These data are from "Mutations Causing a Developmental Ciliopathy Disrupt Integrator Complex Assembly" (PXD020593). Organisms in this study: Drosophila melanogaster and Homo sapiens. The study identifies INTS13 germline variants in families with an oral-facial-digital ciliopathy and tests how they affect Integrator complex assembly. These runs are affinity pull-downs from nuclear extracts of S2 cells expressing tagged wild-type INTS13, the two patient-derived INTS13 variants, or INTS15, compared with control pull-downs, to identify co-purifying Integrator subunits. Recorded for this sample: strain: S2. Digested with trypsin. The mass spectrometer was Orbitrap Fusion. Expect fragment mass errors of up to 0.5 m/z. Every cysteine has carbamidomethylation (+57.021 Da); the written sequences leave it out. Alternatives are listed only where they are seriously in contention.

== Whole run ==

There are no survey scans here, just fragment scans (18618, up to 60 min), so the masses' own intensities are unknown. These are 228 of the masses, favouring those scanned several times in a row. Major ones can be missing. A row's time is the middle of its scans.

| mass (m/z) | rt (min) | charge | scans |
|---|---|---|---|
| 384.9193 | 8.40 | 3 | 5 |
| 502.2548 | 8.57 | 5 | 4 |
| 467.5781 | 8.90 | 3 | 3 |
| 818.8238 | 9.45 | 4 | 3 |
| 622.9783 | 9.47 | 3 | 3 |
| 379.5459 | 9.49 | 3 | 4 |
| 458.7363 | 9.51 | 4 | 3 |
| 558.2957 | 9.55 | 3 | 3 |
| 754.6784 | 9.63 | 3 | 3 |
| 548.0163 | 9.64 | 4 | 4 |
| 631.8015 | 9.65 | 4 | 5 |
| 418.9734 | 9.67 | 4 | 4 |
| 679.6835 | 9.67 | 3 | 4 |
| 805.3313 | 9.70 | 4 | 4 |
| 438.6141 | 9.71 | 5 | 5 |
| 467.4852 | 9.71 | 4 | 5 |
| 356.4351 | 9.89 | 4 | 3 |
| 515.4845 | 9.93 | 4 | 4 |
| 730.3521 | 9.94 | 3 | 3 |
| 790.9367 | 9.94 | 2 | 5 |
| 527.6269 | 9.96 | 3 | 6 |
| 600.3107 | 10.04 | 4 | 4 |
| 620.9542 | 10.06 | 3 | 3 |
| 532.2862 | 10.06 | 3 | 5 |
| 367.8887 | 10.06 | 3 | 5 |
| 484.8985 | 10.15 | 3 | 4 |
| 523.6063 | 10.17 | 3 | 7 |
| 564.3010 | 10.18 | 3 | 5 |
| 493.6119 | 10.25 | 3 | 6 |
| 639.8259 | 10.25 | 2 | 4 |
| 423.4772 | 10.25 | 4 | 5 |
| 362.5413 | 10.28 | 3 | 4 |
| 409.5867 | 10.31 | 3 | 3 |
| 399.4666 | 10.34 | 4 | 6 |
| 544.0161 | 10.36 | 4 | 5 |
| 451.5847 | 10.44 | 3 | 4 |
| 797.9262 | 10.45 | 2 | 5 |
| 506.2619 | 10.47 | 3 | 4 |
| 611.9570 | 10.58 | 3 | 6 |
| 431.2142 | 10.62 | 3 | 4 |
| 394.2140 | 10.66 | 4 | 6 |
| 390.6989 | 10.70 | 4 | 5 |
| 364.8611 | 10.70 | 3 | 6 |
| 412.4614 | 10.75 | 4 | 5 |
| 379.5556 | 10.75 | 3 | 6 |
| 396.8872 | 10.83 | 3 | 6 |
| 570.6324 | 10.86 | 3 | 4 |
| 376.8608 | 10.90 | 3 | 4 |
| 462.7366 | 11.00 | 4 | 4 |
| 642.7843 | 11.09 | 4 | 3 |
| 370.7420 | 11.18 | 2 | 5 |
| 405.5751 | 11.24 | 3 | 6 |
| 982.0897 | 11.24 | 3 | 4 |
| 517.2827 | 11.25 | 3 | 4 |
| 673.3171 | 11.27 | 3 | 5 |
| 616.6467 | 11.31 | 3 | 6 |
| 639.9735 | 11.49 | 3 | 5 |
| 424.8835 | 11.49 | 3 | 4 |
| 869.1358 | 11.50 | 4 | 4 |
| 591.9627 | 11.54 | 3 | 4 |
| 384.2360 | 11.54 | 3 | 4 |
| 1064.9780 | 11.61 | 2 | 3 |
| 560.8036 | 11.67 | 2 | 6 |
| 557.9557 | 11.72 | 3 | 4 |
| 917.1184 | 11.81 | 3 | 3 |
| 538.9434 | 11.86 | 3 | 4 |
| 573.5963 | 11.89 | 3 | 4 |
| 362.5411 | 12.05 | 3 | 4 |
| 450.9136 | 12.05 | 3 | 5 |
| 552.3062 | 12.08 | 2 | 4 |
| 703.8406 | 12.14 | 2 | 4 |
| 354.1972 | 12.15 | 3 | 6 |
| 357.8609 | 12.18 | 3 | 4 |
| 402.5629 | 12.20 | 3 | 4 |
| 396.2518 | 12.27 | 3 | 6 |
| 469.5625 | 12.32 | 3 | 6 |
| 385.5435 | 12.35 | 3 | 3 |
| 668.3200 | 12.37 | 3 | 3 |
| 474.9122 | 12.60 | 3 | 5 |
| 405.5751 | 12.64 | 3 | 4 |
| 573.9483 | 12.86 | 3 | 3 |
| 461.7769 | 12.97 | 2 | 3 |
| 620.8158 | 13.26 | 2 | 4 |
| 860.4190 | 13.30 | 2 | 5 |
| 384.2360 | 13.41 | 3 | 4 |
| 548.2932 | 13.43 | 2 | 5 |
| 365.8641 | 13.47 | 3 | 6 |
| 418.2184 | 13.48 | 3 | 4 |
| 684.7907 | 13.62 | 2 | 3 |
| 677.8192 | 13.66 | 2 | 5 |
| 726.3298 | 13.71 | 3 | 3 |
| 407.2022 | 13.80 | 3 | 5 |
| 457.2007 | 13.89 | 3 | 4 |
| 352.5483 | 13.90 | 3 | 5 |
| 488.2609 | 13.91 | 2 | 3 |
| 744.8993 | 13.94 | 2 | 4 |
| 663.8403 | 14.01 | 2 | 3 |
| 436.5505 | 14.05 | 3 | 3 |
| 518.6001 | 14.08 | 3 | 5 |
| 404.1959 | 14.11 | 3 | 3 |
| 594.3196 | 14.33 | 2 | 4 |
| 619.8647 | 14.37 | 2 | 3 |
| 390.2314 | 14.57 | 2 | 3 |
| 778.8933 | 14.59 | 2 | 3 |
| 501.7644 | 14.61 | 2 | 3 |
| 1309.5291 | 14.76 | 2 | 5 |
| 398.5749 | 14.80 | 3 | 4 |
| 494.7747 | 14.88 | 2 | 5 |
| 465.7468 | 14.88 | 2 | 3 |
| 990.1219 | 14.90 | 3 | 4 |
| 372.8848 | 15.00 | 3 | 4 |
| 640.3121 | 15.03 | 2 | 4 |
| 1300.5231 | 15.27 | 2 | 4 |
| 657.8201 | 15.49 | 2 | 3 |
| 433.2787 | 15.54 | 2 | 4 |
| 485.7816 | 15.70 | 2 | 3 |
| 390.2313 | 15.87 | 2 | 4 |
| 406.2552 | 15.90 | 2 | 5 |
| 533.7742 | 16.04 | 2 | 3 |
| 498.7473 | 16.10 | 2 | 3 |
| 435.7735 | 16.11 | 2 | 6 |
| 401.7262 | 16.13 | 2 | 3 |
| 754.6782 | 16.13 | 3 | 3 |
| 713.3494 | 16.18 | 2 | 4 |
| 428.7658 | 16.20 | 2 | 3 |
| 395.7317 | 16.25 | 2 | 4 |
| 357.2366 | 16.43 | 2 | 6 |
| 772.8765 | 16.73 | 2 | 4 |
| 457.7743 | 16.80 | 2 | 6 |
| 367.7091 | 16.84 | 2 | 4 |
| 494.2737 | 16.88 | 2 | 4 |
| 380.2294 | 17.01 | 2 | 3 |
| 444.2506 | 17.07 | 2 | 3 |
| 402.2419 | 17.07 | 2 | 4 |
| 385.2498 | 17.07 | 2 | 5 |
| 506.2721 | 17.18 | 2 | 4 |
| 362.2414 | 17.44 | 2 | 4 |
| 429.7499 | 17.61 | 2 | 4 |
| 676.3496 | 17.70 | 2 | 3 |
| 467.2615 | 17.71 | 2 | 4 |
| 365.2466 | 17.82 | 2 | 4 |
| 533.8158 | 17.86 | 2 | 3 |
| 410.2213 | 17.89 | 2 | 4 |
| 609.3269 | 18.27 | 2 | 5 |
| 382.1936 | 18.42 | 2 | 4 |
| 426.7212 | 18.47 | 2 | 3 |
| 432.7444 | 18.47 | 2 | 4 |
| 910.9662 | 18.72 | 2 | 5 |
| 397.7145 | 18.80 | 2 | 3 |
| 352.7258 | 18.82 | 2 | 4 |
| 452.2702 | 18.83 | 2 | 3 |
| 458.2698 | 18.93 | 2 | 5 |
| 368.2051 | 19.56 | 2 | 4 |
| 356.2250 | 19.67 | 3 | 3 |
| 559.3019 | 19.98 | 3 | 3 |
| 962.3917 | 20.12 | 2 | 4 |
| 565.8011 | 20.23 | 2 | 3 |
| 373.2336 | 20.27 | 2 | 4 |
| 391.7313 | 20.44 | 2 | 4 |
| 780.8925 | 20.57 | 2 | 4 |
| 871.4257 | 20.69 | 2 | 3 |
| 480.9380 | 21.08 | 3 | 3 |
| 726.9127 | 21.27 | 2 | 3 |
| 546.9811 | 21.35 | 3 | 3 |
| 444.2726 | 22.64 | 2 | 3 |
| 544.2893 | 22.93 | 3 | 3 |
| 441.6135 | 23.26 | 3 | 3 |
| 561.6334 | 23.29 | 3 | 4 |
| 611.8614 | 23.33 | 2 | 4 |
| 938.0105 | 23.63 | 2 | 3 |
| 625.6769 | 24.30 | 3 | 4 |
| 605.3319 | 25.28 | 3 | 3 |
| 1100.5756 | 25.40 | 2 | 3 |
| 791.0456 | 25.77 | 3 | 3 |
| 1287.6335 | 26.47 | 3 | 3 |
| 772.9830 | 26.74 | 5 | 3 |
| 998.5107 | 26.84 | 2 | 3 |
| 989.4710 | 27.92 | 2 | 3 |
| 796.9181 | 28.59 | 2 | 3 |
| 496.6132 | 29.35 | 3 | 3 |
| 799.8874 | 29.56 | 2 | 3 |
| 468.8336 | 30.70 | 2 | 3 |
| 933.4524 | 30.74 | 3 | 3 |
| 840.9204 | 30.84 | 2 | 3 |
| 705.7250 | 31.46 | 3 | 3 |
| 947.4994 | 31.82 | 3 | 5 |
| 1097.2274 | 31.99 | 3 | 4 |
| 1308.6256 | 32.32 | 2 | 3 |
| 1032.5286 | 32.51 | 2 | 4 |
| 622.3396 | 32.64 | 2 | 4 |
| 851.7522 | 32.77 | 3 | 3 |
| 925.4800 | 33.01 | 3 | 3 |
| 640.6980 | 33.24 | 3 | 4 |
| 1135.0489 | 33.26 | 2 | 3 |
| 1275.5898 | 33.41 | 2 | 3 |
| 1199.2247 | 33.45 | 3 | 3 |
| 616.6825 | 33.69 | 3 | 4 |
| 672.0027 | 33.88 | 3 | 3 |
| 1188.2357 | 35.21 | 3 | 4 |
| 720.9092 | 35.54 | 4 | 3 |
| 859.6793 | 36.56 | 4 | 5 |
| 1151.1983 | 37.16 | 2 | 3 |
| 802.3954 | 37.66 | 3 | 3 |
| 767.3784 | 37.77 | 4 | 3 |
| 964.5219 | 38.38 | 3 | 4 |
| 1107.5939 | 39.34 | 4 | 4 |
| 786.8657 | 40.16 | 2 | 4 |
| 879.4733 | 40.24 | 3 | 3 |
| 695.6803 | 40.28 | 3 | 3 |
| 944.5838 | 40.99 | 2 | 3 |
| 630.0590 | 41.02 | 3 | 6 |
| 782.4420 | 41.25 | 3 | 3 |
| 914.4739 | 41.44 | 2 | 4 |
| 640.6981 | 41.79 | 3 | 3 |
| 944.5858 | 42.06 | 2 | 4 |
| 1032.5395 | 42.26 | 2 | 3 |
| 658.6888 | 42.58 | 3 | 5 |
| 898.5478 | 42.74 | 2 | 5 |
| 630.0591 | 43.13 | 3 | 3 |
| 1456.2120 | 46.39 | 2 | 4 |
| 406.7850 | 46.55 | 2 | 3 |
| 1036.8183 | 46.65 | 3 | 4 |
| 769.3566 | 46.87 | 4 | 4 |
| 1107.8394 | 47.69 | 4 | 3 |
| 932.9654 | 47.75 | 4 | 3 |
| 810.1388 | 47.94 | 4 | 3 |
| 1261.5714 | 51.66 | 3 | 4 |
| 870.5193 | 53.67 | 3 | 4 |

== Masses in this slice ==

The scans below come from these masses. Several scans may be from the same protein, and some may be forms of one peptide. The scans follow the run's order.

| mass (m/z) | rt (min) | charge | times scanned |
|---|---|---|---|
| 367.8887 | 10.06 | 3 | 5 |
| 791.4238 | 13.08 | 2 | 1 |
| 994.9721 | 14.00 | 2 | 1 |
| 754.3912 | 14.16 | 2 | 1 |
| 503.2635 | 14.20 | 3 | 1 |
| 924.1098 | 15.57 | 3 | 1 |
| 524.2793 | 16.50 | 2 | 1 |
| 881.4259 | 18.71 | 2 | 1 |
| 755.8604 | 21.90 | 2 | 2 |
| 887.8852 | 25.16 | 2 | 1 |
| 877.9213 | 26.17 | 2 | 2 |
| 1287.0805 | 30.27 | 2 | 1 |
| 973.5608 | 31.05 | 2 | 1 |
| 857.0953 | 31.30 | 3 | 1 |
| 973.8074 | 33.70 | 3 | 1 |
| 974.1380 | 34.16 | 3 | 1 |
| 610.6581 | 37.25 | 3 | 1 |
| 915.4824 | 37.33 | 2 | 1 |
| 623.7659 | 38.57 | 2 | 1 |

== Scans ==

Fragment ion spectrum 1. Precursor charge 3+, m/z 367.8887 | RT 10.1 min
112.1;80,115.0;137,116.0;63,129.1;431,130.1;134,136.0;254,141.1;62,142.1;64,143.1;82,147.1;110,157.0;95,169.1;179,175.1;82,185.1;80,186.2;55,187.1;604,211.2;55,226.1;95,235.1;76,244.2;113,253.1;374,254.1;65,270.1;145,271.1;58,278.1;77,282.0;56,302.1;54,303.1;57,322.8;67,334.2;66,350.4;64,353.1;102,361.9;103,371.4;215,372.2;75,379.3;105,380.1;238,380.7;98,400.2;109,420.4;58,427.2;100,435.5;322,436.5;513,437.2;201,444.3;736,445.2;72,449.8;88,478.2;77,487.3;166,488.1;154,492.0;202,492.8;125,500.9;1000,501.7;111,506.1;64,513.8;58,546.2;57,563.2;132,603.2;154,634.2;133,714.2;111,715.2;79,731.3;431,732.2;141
Best match: TIRPAYRPK
Estimated confidence: firm, 99%
Protein: Large ribosomal subunit protein eL32 (RpL32, P04359)
Labelled peaks: 500.9 is y8 2+, 444.3 is y7 2+, 187.1 is a2, 731.3 is y6, 129.1 is y1-H2O, 136.0 is immonium Y, 270.1 is b5 2+, 732.2 is y6 13C, 634.2 is y5, 563.2 is y4, 244.2 is y2, 147.1 is y1, 400.2 is y3, 361.9 is parent-H2O 3+, 353.1 is b3-H2O, 478.2 is b8 2+, 282.0 is y4 2+

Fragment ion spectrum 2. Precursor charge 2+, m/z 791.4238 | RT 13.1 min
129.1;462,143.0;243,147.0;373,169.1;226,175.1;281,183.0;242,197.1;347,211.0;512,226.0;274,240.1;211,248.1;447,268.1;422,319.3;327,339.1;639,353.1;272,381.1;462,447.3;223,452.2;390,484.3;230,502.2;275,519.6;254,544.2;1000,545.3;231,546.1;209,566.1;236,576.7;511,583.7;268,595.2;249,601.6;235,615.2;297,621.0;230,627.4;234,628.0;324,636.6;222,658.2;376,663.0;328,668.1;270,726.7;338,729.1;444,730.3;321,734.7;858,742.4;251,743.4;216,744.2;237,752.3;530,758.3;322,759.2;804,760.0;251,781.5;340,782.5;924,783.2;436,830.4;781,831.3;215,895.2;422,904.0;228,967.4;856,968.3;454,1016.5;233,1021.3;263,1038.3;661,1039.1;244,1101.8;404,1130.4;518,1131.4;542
Best match: LPVAAYHTANPQATK
Estimated confidence: firm, 99%
Protein: Protein MBD-R2 (MBD-R2, Q9VGA4)
Labelled peaks: 544.2 is y5, 782.5 is parent-H2O 2+, 734.7 is y14 2+, 967.4 is y9, 830.4 is y8, 752.3 is b7, 1130.4 is y10, 211.0 is b2, 129.1 is y1-H2O, 381.1 is b4, 968.3 is y9 13C, 248.1 is y2, 729.1 is y7, 452.2 is b5, 658.2 is y6, 147.0 is y1, 615.2 is b6, 353.1 is a4, 183.0 is a2, 545.3 is y5 13C, 484.3 is y9 2+, 447.3 is y4, 831.3 is y8 13C

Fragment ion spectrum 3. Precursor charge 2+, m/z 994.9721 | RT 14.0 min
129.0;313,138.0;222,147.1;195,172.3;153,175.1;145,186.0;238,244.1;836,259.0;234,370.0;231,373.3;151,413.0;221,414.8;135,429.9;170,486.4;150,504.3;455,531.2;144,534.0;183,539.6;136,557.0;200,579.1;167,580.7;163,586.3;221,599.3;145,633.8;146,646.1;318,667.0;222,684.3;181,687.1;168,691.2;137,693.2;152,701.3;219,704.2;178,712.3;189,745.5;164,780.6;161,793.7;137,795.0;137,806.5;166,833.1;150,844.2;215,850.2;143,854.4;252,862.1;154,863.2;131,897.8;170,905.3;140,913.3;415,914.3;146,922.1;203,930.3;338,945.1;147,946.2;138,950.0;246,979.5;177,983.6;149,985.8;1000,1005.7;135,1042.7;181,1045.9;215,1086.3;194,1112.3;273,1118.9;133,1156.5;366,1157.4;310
Best match: EAASSEEEPSKVVDSAEPK
Estimated confidence: firm, 99%
Protein: LD45254p (anon-WO0118547.398, Q9V9U3)
Labelled peaks: 985.8 is parent-H2O 2+, 244.1 is y2 or a3, 1156.5 is y11, 930.3 is b9, 646.1 is y6, 129.0 is y1-H2O, 1157.4 is y11 13C, 844.2 is y8, 147.1 is y1, 704.2 is b7, 833.1 is b8, 531.2 is y5

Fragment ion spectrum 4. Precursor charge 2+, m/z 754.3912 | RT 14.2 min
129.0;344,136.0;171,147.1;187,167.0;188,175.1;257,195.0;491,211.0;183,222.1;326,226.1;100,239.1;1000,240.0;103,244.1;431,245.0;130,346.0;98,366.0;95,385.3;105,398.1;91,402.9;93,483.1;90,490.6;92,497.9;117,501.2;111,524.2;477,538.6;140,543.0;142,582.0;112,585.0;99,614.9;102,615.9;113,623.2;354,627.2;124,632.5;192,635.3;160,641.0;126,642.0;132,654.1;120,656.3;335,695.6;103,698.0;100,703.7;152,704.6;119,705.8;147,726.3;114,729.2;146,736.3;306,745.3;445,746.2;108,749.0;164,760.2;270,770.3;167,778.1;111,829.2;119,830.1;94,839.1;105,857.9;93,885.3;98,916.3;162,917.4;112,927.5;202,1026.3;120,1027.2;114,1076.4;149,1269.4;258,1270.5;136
Best match: THPSSIDQVEAVPK
Estimated confidence: firm, 99%
Protein: Protein MBD-R2 (MBD-R2, Q9VGA4)
Labelled peaks: 239.1 is b2, 745.3 is parent-H2O 2+, 244.1 is y2, 623.2 is b6, 129.0 is y1-H2O, 147.1 is y1, 211.0 is a2, 770.3 is y7, 635.3 is y12 2+, 1076.4 is b10-H2O, 226.1 is y2-H2O, 885.3 is y8

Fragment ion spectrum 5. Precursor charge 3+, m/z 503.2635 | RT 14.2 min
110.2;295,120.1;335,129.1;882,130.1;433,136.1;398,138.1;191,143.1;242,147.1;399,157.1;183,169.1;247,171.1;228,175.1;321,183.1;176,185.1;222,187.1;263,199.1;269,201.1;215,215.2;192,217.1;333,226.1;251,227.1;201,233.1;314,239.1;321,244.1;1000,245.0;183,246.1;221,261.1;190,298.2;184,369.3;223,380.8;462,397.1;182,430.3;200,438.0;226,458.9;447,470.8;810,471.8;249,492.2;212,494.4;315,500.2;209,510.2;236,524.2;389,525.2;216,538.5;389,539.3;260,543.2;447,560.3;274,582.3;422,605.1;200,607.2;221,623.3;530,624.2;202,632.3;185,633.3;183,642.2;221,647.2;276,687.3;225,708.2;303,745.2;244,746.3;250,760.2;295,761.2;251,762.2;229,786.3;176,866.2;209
Same neutral mass as scan 4, in a different charge state and at about the same time. Recurring here: scan 4's b2, b6, y1 and y2.
Best match: THPSSIDQVEAVPK
Estimated confidence: firm, 99%
Protein: Protein MBD-R2 (MBD-R2, Q9VGA4)
Labelled peaks: 244.1 is y2, 129.1 is y1-H2O, 623.3 is b6, 543.2 is y5 or y10 2+, 147.1 is y1, 120.1 is b2 2+, 239.1 is b2, 226.1 is y2-H2O, 510.2 is b5, 642.2 is y6, 492.2 is b5-H2O, 624.2 is b6 13C

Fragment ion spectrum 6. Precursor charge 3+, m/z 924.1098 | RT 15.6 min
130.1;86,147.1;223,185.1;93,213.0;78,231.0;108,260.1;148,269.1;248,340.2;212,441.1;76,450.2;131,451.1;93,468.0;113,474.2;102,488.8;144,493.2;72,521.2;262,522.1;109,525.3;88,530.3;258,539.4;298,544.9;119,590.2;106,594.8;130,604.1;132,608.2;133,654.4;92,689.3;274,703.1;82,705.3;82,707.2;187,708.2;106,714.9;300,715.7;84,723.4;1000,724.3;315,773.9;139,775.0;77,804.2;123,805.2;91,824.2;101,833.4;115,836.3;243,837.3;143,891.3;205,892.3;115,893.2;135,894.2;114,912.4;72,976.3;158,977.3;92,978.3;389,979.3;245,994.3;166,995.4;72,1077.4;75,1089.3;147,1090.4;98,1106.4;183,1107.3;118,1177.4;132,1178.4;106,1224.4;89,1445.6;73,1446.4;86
Best match: ALQHASVEGTTETPGNAQSSTNDDVIK
Estimated confidence: firm, 99%
Protein: Protein MBD-R2 (MBD-R2, Q9VGA4)
Labelled peaks: 723.4 is y14 2+, 978.3 is y9, 689.3 is b7-H2O, 521.2 is b5, 979.3 is y9 13C, 836.3 is b8, 147.1 is y1, 891.3 is y8, 707.2 is b7, 1106.4 is y10, 994.3 is b10, 976.3 is b10-H2O, 260.1 is y2, 1089.3 is y10-NH3, 837.3 is b8 13C, 773.9 is y15 2+, 893.2 is b9, 608.2 is b6, 1177.4 is y11, 450.2 is b4, 804.2 is y7, 1107.3 is y10 13C, 892.3 is y8 13C, 522.1 is b5 13C, 1178.4 is y11 13C, 708.2 is b7 13C, 590.2 is b6-H2O, 474.2 is y4, 824.2 is b17-NH3 2+ or b17-H2O 2+, 1090.4 is y10-NH3 13C, 185.1 is b2, 654.4 is b13-H2O 2+, 1224.4 is b12, 1077.4 is b11-H2O, 1445.6 is y14, 493.2 is a5, 995.4 is b10 13C

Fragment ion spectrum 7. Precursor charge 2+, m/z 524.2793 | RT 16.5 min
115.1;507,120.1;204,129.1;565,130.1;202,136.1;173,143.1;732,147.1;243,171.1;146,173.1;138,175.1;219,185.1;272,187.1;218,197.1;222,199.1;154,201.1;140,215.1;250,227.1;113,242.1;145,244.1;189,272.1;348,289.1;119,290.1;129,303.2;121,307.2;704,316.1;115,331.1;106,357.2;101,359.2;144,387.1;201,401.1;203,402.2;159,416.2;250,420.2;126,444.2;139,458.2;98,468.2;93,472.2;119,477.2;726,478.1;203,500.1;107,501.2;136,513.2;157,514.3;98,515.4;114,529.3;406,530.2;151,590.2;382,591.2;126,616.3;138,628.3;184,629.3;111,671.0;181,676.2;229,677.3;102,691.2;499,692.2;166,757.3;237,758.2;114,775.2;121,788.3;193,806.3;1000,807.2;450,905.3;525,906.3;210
Best match: AAVDTIGICK
Estimated confidence: firm, 99%
Protein: Replication protein A 70 kDa DNA-binding subunit (RPA1, Q24492)
Labelled peaks: 806.3 is y7, 143.1 is b2, 477.2 is y4, 307.2 is y2, 129.1 is y1-H2O, 905.3 is y8, 115.1 is a2, 691.2 is y6, 807.2 is y7 13C, 590.2 is y5, 147.1 is y1, 906.3 is y8 13C, 478.1 is y4 13C, 788.3 is y7-H2O, 628.3 is b7, 692.2 is y6 13C, 242.1 is b3, 290.1 is y2-NH3, 591.2 is y5 13C, 420.2 is y3, 289.1 is y2-H2O, 515.4 is parent-H2O 2+, 357.2 is b4, 458.2 is b5

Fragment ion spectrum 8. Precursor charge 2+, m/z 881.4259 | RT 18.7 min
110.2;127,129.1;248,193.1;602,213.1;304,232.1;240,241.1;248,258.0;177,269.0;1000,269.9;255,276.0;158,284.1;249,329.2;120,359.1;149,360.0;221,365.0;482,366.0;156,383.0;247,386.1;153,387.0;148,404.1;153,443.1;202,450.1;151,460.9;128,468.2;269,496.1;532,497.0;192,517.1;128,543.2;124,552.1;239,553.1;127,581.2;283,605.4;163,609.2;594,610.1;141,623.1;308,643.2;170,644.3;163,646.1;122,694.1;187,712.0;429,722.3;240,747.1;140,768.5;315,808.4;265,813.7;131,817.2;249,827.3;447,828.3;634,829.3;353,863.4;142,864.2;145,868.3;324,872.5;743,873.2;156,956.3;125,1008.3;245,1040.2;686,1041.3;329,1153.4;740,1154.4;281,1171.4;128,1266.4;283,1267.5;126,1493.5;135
Best match: HMNLILGDCEEFRK
Estimated confidence: firm, 99%
Protein: Small nuclear ribonucleoprotein-associated protein B (SmB, Q05856)
Labelled peaks: 269.0 is b2, 872.5 is parent-H2O 2+, 1153.4 is y9, 1040.2 is y8, 609.2 is b5, 496.1 is b4, 365.0 is b3-H2O, 1041.3 is y8 13C, 868.3 is y6, 581.2 is a5, 1266.4 is y10, 1154.4 is y9 13C, 468.2 is a4, 808.4 is b13 2+, 241.1 is a2, 383.0 is b3, 722.3 is b6, 497.0 is b4 13C, 450.1 is y3, 610.1 is b5 13C, 1493.5 is y12, 1267.5 is y10 13C

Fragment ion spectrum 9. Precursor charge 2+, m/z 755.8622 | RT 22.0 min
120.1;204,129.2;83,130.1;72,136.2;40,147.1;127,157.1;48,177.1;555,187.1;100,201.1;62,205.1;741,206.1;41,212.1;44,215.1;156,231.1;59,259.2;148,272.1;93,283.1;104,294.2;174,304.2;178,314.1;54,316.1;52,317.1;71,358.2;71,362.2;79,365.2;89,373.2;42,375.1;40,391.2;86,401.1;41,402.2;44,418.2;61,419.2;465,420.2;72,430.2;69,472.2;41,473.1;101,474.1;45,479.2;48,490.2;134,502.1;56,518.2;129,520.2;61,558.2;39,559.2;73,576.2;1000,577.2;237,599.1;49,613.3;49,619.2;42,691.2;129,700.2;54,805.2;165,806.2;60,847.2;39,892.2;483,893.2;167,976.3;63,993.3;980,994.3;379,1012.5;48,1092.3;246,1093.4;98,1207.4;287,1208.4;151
Best match: GFVN(deam)VTSNDPNAFK
Estimated confidence: firm, 98%
Protein: 26-29kD-proteinase (CtsK1, Q9V3U6)
Labelled peaks: 576.2 is y5, 993.3 is y9, 205.1 is b2, 177.1 is a2, 892.2 is y8, 419.2 is b4, 994.3 is y9 13C, 1207.4 is y11, 1092.3 is y10, 577.2 is y5 13C, 120.1 is immonium F, 304.2 is b3, 294.2 is y2, 893.2 is y8 13C, 805.2 is y7, 1208.4 is y11 13C, 490.2 is a5, 518.2 is b5, 691.2 is y6, 147.1 is y1, 187.1 is b2-H2O, 1093.4 is y10 13C, 365.2 is y3, 391.2 is a4, 129.2 is y1-H2O, 559.2 is y5-NH3, 420.2 is b4 13C, 976.3 is y9-NH3, 806.2 is y7 13C, 479.2 is y4, 402.2 is b4-NH3, 619.2 is b6, 401.1 is b4-H2O, 558.2 is y5-H2O

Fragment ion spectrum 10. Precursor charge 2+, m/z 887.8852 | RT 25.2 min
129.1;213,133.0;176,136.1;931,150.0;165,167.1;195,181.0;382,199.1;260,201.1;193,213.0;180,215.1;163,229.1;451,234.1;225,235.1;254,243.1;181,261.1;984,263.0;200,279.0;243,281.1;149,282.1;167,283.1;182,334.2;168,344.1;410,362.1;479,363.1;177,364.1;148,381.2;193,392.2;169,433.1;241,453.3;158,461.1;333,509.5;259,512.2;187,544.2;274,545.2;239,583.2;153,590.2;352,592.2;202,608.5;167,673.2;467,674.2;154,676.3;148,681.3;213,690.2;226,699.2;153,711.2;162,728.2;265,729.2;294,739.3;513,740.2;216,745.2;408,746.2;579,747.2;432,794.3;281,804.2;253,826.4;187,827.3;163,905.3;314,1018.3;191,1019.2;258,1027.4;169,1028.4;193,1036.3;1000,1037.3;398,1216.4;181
Best match: KNNCGVMTMPTYVEM
Estimated confidence: firm, 99%
Protein: 26-29kD-proteinase (CtsK1, Q9V3U6)
Labelled peaks: 1036.3 is b9, 136.1 is immonium Y, 739.3 is y6, 673.2 is b6, 1037.3 is b9 13C, 905.3 is b8, 1019.2 is b9-NH3, 804.2 is b7, 279.0 is y2, 740.2 is y6 13C, 1018.3 is b9-H2O, 1216.4 is b11-H2O, 243.1 is b2, 150.0 is y1, 215.1 is a2, 674.2 is b6 13C, 699.2 is b12 2+

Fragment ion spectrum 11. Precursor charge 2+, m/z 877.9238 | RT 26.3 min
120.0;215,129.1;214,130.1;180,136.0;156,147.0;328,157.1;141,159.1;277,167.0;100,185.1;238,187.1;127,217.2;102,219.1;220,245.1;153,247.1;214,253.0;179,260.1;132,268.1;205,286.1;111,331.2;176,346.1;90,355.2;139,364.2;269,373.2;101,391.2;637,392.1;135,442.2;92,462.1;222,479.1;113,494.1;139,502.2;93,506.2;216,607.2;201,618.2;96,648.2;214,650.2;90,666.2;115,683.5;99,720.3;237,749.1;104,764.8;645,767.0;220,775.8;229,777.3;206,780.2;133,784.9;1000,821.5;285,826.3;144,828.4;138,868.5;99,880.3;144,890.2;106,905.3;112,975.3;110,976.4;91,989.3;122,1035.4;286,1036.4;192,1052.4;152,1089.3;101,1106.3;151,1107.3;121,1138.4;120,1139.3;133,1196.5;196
Best match: VSPSTSGSFQEWMAIK
Estimated confidence: firm, 99%
Protein: Protein MBD-R2 (MBD-R2, Q9VGA4)
Labelled peaks: 784.9 is y14 2+, 147.0 is y1, 1035.4 is y8-NH3, 462.1 is y4, 120.0 is immonium F, 648.2 is y5, 129.1 is y1-H2O, 777.3 is y6, 1196.5 is y10, 1036.4 is y8-NH3 13C, 331.2 is y3, 1052.4 is y8, 828.4 is y15 2+, 1139.3 is y9, 260.1 is y2, 187.1 is b2, 905.3 is y7

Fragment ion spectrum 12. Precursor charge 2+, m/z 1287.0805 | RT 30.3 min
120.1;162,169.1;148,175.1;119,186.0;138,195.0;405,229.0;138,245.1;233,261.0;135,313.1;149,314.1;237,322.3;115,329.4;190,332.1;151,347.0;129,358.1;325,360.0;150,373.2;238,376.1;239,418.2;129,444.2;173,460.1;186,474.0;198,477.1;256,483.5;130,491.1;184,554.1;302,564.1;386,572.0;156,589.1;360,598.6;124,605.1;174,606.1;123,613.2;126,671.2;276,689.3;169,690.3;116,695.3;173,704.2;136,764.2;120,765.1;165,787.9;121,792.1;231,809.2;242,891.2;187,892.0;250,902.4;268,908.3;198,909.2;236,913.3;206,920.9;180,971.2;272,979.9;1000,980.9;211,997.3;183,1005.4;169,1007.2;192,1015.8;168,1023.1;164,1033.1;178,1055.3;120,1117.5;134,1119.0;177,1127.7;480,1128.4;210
Best match: GFDPFMNVVLDDTVEECKDNTK
Estimated confidence: good, 90%
Protein: Probable small nuclear ribonucleoprotein G (SNRPG, Q9VXE0)
Labelled peaks: 1127.7 is y19 2+, 564.1 is b5, 477.1 is y4, 809.2 is b7, 792.1 is b7-NH3, 908.3 is b8, 1007.2 is b9, 460.1 is y4-NH3, 605.1 is y5, 695.3 is b6, 1005.4 is y17 2+ or y8-H2O, 120.1 is immonium F

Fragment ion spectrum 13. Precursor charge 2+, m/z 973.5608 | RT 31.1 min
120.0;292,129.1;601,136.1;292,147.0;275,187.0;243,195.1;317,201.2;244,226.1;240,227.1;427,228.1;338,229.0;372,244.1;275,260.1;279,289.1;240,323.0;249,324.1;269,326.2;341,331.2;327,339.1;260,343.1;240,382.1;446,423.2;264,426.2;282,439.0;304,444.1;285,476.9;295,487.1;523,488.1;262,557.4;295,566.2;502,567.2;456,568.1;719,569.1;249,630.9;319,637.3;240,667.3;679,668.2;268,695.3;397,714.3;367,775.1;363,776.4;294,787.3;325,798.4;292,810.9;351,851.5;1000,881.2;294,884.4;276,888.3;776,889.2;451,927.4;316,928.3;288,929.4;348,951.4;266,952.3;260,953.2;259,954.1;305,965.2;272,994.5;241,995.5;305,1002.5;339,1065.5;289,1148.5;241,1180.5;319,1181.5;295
Best match: IMHGEVVDAPVLQILAIK
Estimated confidence: firm, 99%
Protein: Replication protein A 70 kDa DNA-binding subunit (RPA1, Q24492)
Labelled peaks: 851.5 is y16 2+, 568.1 is b5, 667.3 is b6, 129.1 is y1-H2O, 382.1 is b3, 227.1 is b2-H2O, 695.3 is b13 2+, 331.2 is y3, 1180.5 is y11, 439.0 is b4, 557.4 is y5, 1181.5 is y11 13C, 881.2 is b8, 798.4 is y7, 444.1 is y4, 426.2 is y4-H2O, 260.1 is y2, 147.0 is y1, 668.2 is b6 13C, 569.1 is b5 13C, 994.5 is y9, 1148.5 is b11

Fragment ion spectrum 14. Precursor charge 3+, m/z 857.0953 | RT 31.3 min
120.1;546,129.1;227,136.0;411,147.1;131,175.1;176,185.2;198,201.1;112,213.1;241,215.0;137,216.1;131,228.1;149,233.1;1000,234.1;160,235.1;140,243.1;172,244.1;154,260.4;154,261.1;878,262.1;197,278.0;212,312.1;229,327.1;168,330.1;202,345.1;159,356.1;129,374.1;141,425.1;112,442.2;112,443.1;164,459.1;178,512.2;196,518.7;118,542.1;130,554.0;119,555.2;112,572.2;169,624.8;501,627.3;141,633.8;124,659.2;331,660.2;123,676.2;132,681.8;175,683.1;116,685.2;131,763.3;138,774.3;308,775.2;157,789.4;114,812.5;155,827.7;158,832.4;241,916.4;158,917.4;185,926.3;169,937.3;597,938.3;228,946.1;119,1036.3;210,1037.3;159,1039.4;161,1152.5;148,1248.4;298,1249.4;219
Best match: LFLESQNLVYNPDVYDFSIHR
Estimated confidence: firm, 99%
Protein: Protein MBD-R2 (MBD-R2, Q9VGA4)
Labelled peaks: 233.1 is a2, 261.1 is b2, 937.3 is y7, 120.1 is immonium F, 624.8 is y10 2+, 136.0 is immonium Y, 659.2 is y5, 774.3 is y6, 1248.4 is y10, 213.1 is y3 2+, 832.4 is b7, 312.1 is y2, 938.3 is y7 13C, 1249.4 is y10 13C, 1036.3 is y8, 330.1 is y5 2+, 512.2 is y4, 917.4 is a8 or y15-H2O 2+, 175.1 is y1, 681.8 is y11 2+, 572.2 is b5-H2O, 926.3 is y15 2+, 1037.3 is y8 13C, 775.2 is y6 13C, 374.1 is b3, 763.3 is y12 2+, 356.1 is b3-H2O, 660.2 is y5 13C, 518.7 is y8 2+, 425.1 is y3

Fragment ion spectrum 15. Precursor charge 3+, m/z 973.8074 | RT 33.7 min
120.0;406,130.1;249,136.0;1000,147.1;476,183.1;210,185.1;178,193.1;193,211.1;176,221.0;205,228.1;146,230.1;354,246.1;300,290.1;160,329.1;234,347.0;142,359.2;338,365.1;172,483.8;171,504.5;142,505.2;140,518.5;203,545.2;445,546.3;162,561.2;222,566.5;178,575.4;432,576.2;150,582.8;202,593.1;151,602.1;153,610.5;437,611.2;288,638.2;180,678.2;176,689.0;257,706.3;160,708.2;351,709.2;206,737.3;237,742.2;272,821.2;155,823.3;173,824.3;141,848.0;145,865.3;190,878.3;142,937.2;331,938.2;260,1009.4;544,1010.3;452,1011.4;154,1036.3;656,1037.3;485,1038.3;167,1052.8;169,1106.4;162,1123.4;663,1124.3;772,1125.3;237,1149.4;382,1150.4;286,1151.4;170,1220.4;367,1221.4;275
Best match: NDVDGLDHAVLAVGYGSINGEDYWLVK
Estimated confidence: firm, 99%
Protein: 26-29kD-proteinase (CtsK1, Q9V3U6)
Labelled peaks: 136.0 is immonium Y, 1123.4 is y9, 1036.3 is b10, 1009.4 is y8, 1037.3 is b10 13C, 147.1 is y1, 545.2 is y4, 610.5 is b12 2+, 575.4 is b11 2+, 1149.4 is b11, 1220.4 is b12, 230.1 is b2, 708.2 is y5, 359.2 is y3, 937.2 is b9, 246.1 is y2, 1150.4 is b11 13C, 1221.4 is b12 13C, 689.0 is b14 2+, 329.1 is b3, 709.2 is y5 13C, 823.3 is y6, 546.3 is y4 13C, 1106.4 is b22 2+ or y9-NH3, 228.1 is y2-H2O

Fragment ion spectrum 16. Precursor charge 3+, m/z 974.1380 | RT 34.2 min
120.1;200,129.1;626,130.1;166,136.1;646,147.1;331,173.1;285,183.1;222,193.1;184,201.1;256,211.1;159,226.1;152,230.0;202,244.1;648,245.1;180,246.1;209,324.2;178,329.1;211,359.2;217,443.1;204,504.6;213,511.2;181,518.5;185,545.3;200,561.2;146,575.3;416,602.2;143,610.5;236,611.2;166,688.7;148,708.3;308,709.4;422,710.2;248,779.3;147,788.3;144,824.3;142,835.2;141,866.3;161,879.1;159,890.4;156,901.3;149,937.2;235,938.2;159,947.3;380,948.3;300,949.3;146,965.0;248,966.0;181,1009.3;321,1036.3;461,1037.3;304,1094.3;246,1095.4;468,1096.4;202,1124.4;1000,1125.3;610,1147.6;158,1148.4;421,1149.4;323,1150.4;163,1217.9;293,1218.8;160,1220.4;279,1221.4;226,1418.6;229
Relative to scan 15, the neutral mass is about 0.99 Da heavier. The peaks in common include that scan's b12, b14 2+, y1, y2, y3, y4, y5 and y8.
Best match: NDVDGLDHAVLAVGYGSIN(deam)GEDYWLVK
Estimated confidence: good, 90%
Protein: 26-29kD-proteinase (CtsK1, Q9V3U6)
Labelled peaks: 1124.4 is y9, 136.1 is immonium Y, 1125.3 is y9 13C, 1036.3 is b10, 575.3 is b11 2+, 947.3 is b19-H2O 2+, 147.1 is y1, 1009.3 is y8, 708.3 is y5, 1037.3 is b10 13C, 1220.4 is b12, 937.2 is b9, 1221.4 is b12 13C, 359.2 is y3, 329.1 is b3, 246.1 is y2, 230.0 is b2, 545.3 is y4, 866.3 is b8, 938.2 is b9 13C, 688.7 is b14 2+

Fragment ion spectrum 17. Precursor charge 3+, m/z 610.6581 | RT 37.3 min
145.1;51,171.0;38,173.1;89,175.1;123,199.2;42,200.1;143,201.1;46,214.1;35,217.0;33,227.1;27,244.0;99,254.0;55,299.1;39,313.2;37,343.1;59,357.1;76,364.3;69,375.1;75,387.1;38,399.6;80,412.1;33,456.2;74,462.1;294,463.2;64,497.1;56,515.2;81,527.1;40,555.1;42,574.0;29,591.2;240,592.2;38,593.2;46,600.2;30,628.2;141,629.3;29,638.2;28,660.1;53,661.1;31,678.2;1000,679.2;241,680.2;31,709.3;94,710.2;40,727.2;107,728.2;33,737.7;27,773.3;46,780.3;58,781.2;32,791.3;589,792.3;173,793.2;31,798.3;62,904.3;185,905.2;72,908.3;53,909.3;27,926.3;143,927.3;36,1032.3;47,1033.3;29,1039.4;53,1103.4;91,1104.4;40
Best match: ATVDQIVAQILSESAER
Estimated confidence: firm, 99%
Protein: Protein MBD-R2 (MBD-R2, Q9VGA4)
Labelled peaks: 678.2 is y6, 791.3 is y7, 462.1 is y4, 679.2 is y6 13C, 591.2 is y5, 904.3 is y8, 792.3 is y7 13C, 926.3 is b9, 628.2 is b6, 175.1 is y1, 727.2 is b7, 244.0 is a3, 709.3 is b7-H2O, 1103.4 is y10, 173.1 is b2, 515.2 is b5, 399.6 is b8 2+, 357.1 is y3-H2O, 375.1 is y3, 905.2 is y8 13C, 463.2 is y4 13C, 798.3 is b8, 254.0 is b3-H2O, 1039.4 is b10, 1032.3 is y9, 773.3 is y7-H2O, 1104.4 is y10 13C, 387.1 is b4, 592.2 is y5 13C, 927.3 is b9 13C, 728.2 is b7 13C, 629.3 is b6 13C, 1033.3 is y9 13C

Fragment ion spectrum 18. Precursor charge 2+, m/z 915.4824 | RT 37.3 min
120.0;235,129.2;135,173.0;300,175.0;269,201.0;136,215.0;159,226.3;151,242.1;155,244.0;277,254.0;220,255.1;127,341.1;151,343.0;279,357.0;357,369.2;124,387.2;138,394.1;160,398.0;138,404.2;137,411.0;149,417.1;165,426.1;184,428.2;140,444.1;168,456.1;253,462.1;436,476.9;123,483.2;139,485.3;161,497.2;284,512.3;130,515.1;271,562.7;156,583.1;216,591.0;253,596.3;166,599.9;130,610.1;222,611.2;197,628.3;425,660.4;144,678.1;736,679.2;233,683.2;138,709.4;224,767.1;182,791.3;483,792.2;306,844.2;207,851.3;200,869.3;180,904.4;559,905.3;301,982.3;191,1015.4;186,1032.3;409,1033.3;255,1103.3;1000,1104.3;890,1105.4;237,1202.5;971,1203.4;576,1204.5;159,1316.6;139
Same neutral mass as scan 17, at another charge and at about the same time. Recurring here: scan 17's y1, y4, y5, y6, y7, y8, y9 and y10.
Best match: ATVDQIVAQILSESAER
Estimated confidence: firm, 99%
Protein: Protein MBD-R2 (MBD-R2, Q9VGA4)
Labelled peaks: 1103.3 is y10, 1202.5 is y11, 678.1 is y6, 1203.4 is y11 13C, 904.4 is y8, 791.3 is y7, 462.1 is y4, 628.3 is b6, 1032.3 is y9, 792.2 is y7 13C, 905.3 is y8 13C, 173.0 is b2, 497.2 is b5-H2O, 244.0 is a3, 515.1 is b5, 175.0 is y1, 1033.3 is y9 13C, 591.0 is y5, 679.2 is y6 13C, 709.4 is b7-H2O, 610.1 is b6-H2O, 254.0 is b3-H2O, 1015.4 is y9-NH3, 387.2 is b4, 369.2 is b4-H2O

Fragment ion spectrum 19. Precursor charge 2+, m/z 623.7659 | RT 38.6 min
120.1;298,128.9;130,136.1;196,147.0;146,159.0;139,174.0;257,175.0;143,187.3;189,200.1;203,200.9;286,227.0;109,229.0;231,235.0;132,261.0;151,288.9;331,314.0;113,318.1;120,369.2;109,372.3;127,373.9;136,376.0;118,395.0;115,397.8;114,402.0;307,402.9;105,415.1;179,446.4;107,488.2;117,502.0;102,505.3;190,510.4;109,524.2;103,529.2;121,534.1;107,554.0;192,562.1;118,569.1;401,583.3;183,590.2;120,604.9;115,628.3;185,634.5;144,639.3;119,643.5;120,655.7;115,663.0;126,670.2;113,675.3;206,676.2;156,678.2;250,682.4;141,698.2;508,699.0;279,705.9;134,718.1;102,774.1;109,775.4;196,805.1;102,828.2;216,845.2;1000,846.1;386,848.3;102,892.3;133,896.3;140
Best match: (ac)-MDIFESFCR
Estimated confidence: firm, 99%
Protein: Dorsal interacting protein 1, isoform B (Dlip1, M9PGR0)
Labelled peaks: 845.2 is y6, 698.2 is y5, 569.1 is y4, 846.1 is y6 13C, 288.9 is b2, 402.0 is b3, 120.1 is immonium F, 699.0 is y5 13C, 174.0 is b1, 678.2 is b5, 828.2 is y6-NH3, 261.0 is a2, 175.0 is y1, 402.9 is b3 13C

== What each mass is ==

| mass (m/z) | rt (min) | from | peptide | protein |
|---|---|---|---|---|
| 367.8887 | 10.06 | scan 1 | TIRPAYRPK | RpL32 |
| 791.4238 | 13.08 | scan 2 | LPVAAYHTANPQATK | MBD-R2 |
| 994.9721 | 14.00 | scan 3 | EAASSEEEPSKVVDSAEPK | LD45254p (Q9V9U3) |
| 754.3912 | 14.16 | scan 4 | THPSSIDQVEAVPK | MBD-R2 |
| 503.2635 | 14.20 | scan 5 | THPSSIDQVEAVPK | MBD-R2 |
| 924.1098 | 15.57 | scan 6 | ALQHASVEGTTETPGNAQSSTNDDVIK | MBD-R2 |
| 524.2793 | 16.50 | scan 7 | AAVDTIGICK | RPA1 |
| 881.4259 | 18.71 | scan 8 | HMNLILGDCEEFRK | SmB |
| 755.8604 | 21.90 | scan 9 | GFVN(deam)VTSNDPNAFK | CtsK1 |
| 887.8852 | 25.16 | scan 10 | KNNCGVMTMPTYVEM | CtsK1 |
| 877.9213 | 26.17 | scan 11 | VSPSTSGSFQEWMAIK | MBD-R2 |
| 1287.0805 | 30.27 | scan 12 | GFDPFMNVVLDDTVEECKDNTK | SNRPG |
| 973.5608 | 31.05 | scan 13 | IMHGEVVDAPVLQILAIK | RPA1 |
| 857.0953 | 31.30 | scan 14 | LFLESQNLVYNPDVYDFSIHR | MBD-R2 |
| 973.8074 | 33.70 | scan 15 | NDVDGLDHAVLAVGYGSINGEDYWLVK | CtsK1 |
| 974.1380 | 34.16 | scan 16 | NDVDGLDHAVLAVGYGSIN(deam)GEDYWLVK | CtsK1 |
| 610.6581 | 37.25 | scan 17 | ATVDQIVAQILSESAER | MBD-R2 |
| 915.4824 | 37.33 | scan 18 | ATVDQIVAQILSESAER | MBD-R2 |
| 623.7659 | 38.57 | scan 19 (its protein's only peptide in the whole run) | (ac)-MDIFESFCR | Dlip1 (rests on one peptide) |

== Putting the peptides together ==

- Scans 2, 4, 5, 6, 11, 14, 17 and 18: 6 peptides of Protein MBD-R2 (MBD-R2, Q9VGA4). These scans cover residues 100-143, 257-272, 493-513, 686-699 and 987-1001 of its 1169 residues.
- Scans 7 and 13: 2 peptides of Replication protein A 70 kDa DNA-binding subunit (RPA1, Q24492). These scans cover residues 14-31 and 299-308 of its 603 residues.
- Scans 9, 10, 15 and 16: 3 peptides of 26-29kD-proteinase (CtsK1, Q9V3U6). These scans cover residues 442-455, 490-516 and 535-549 of its 549 residues.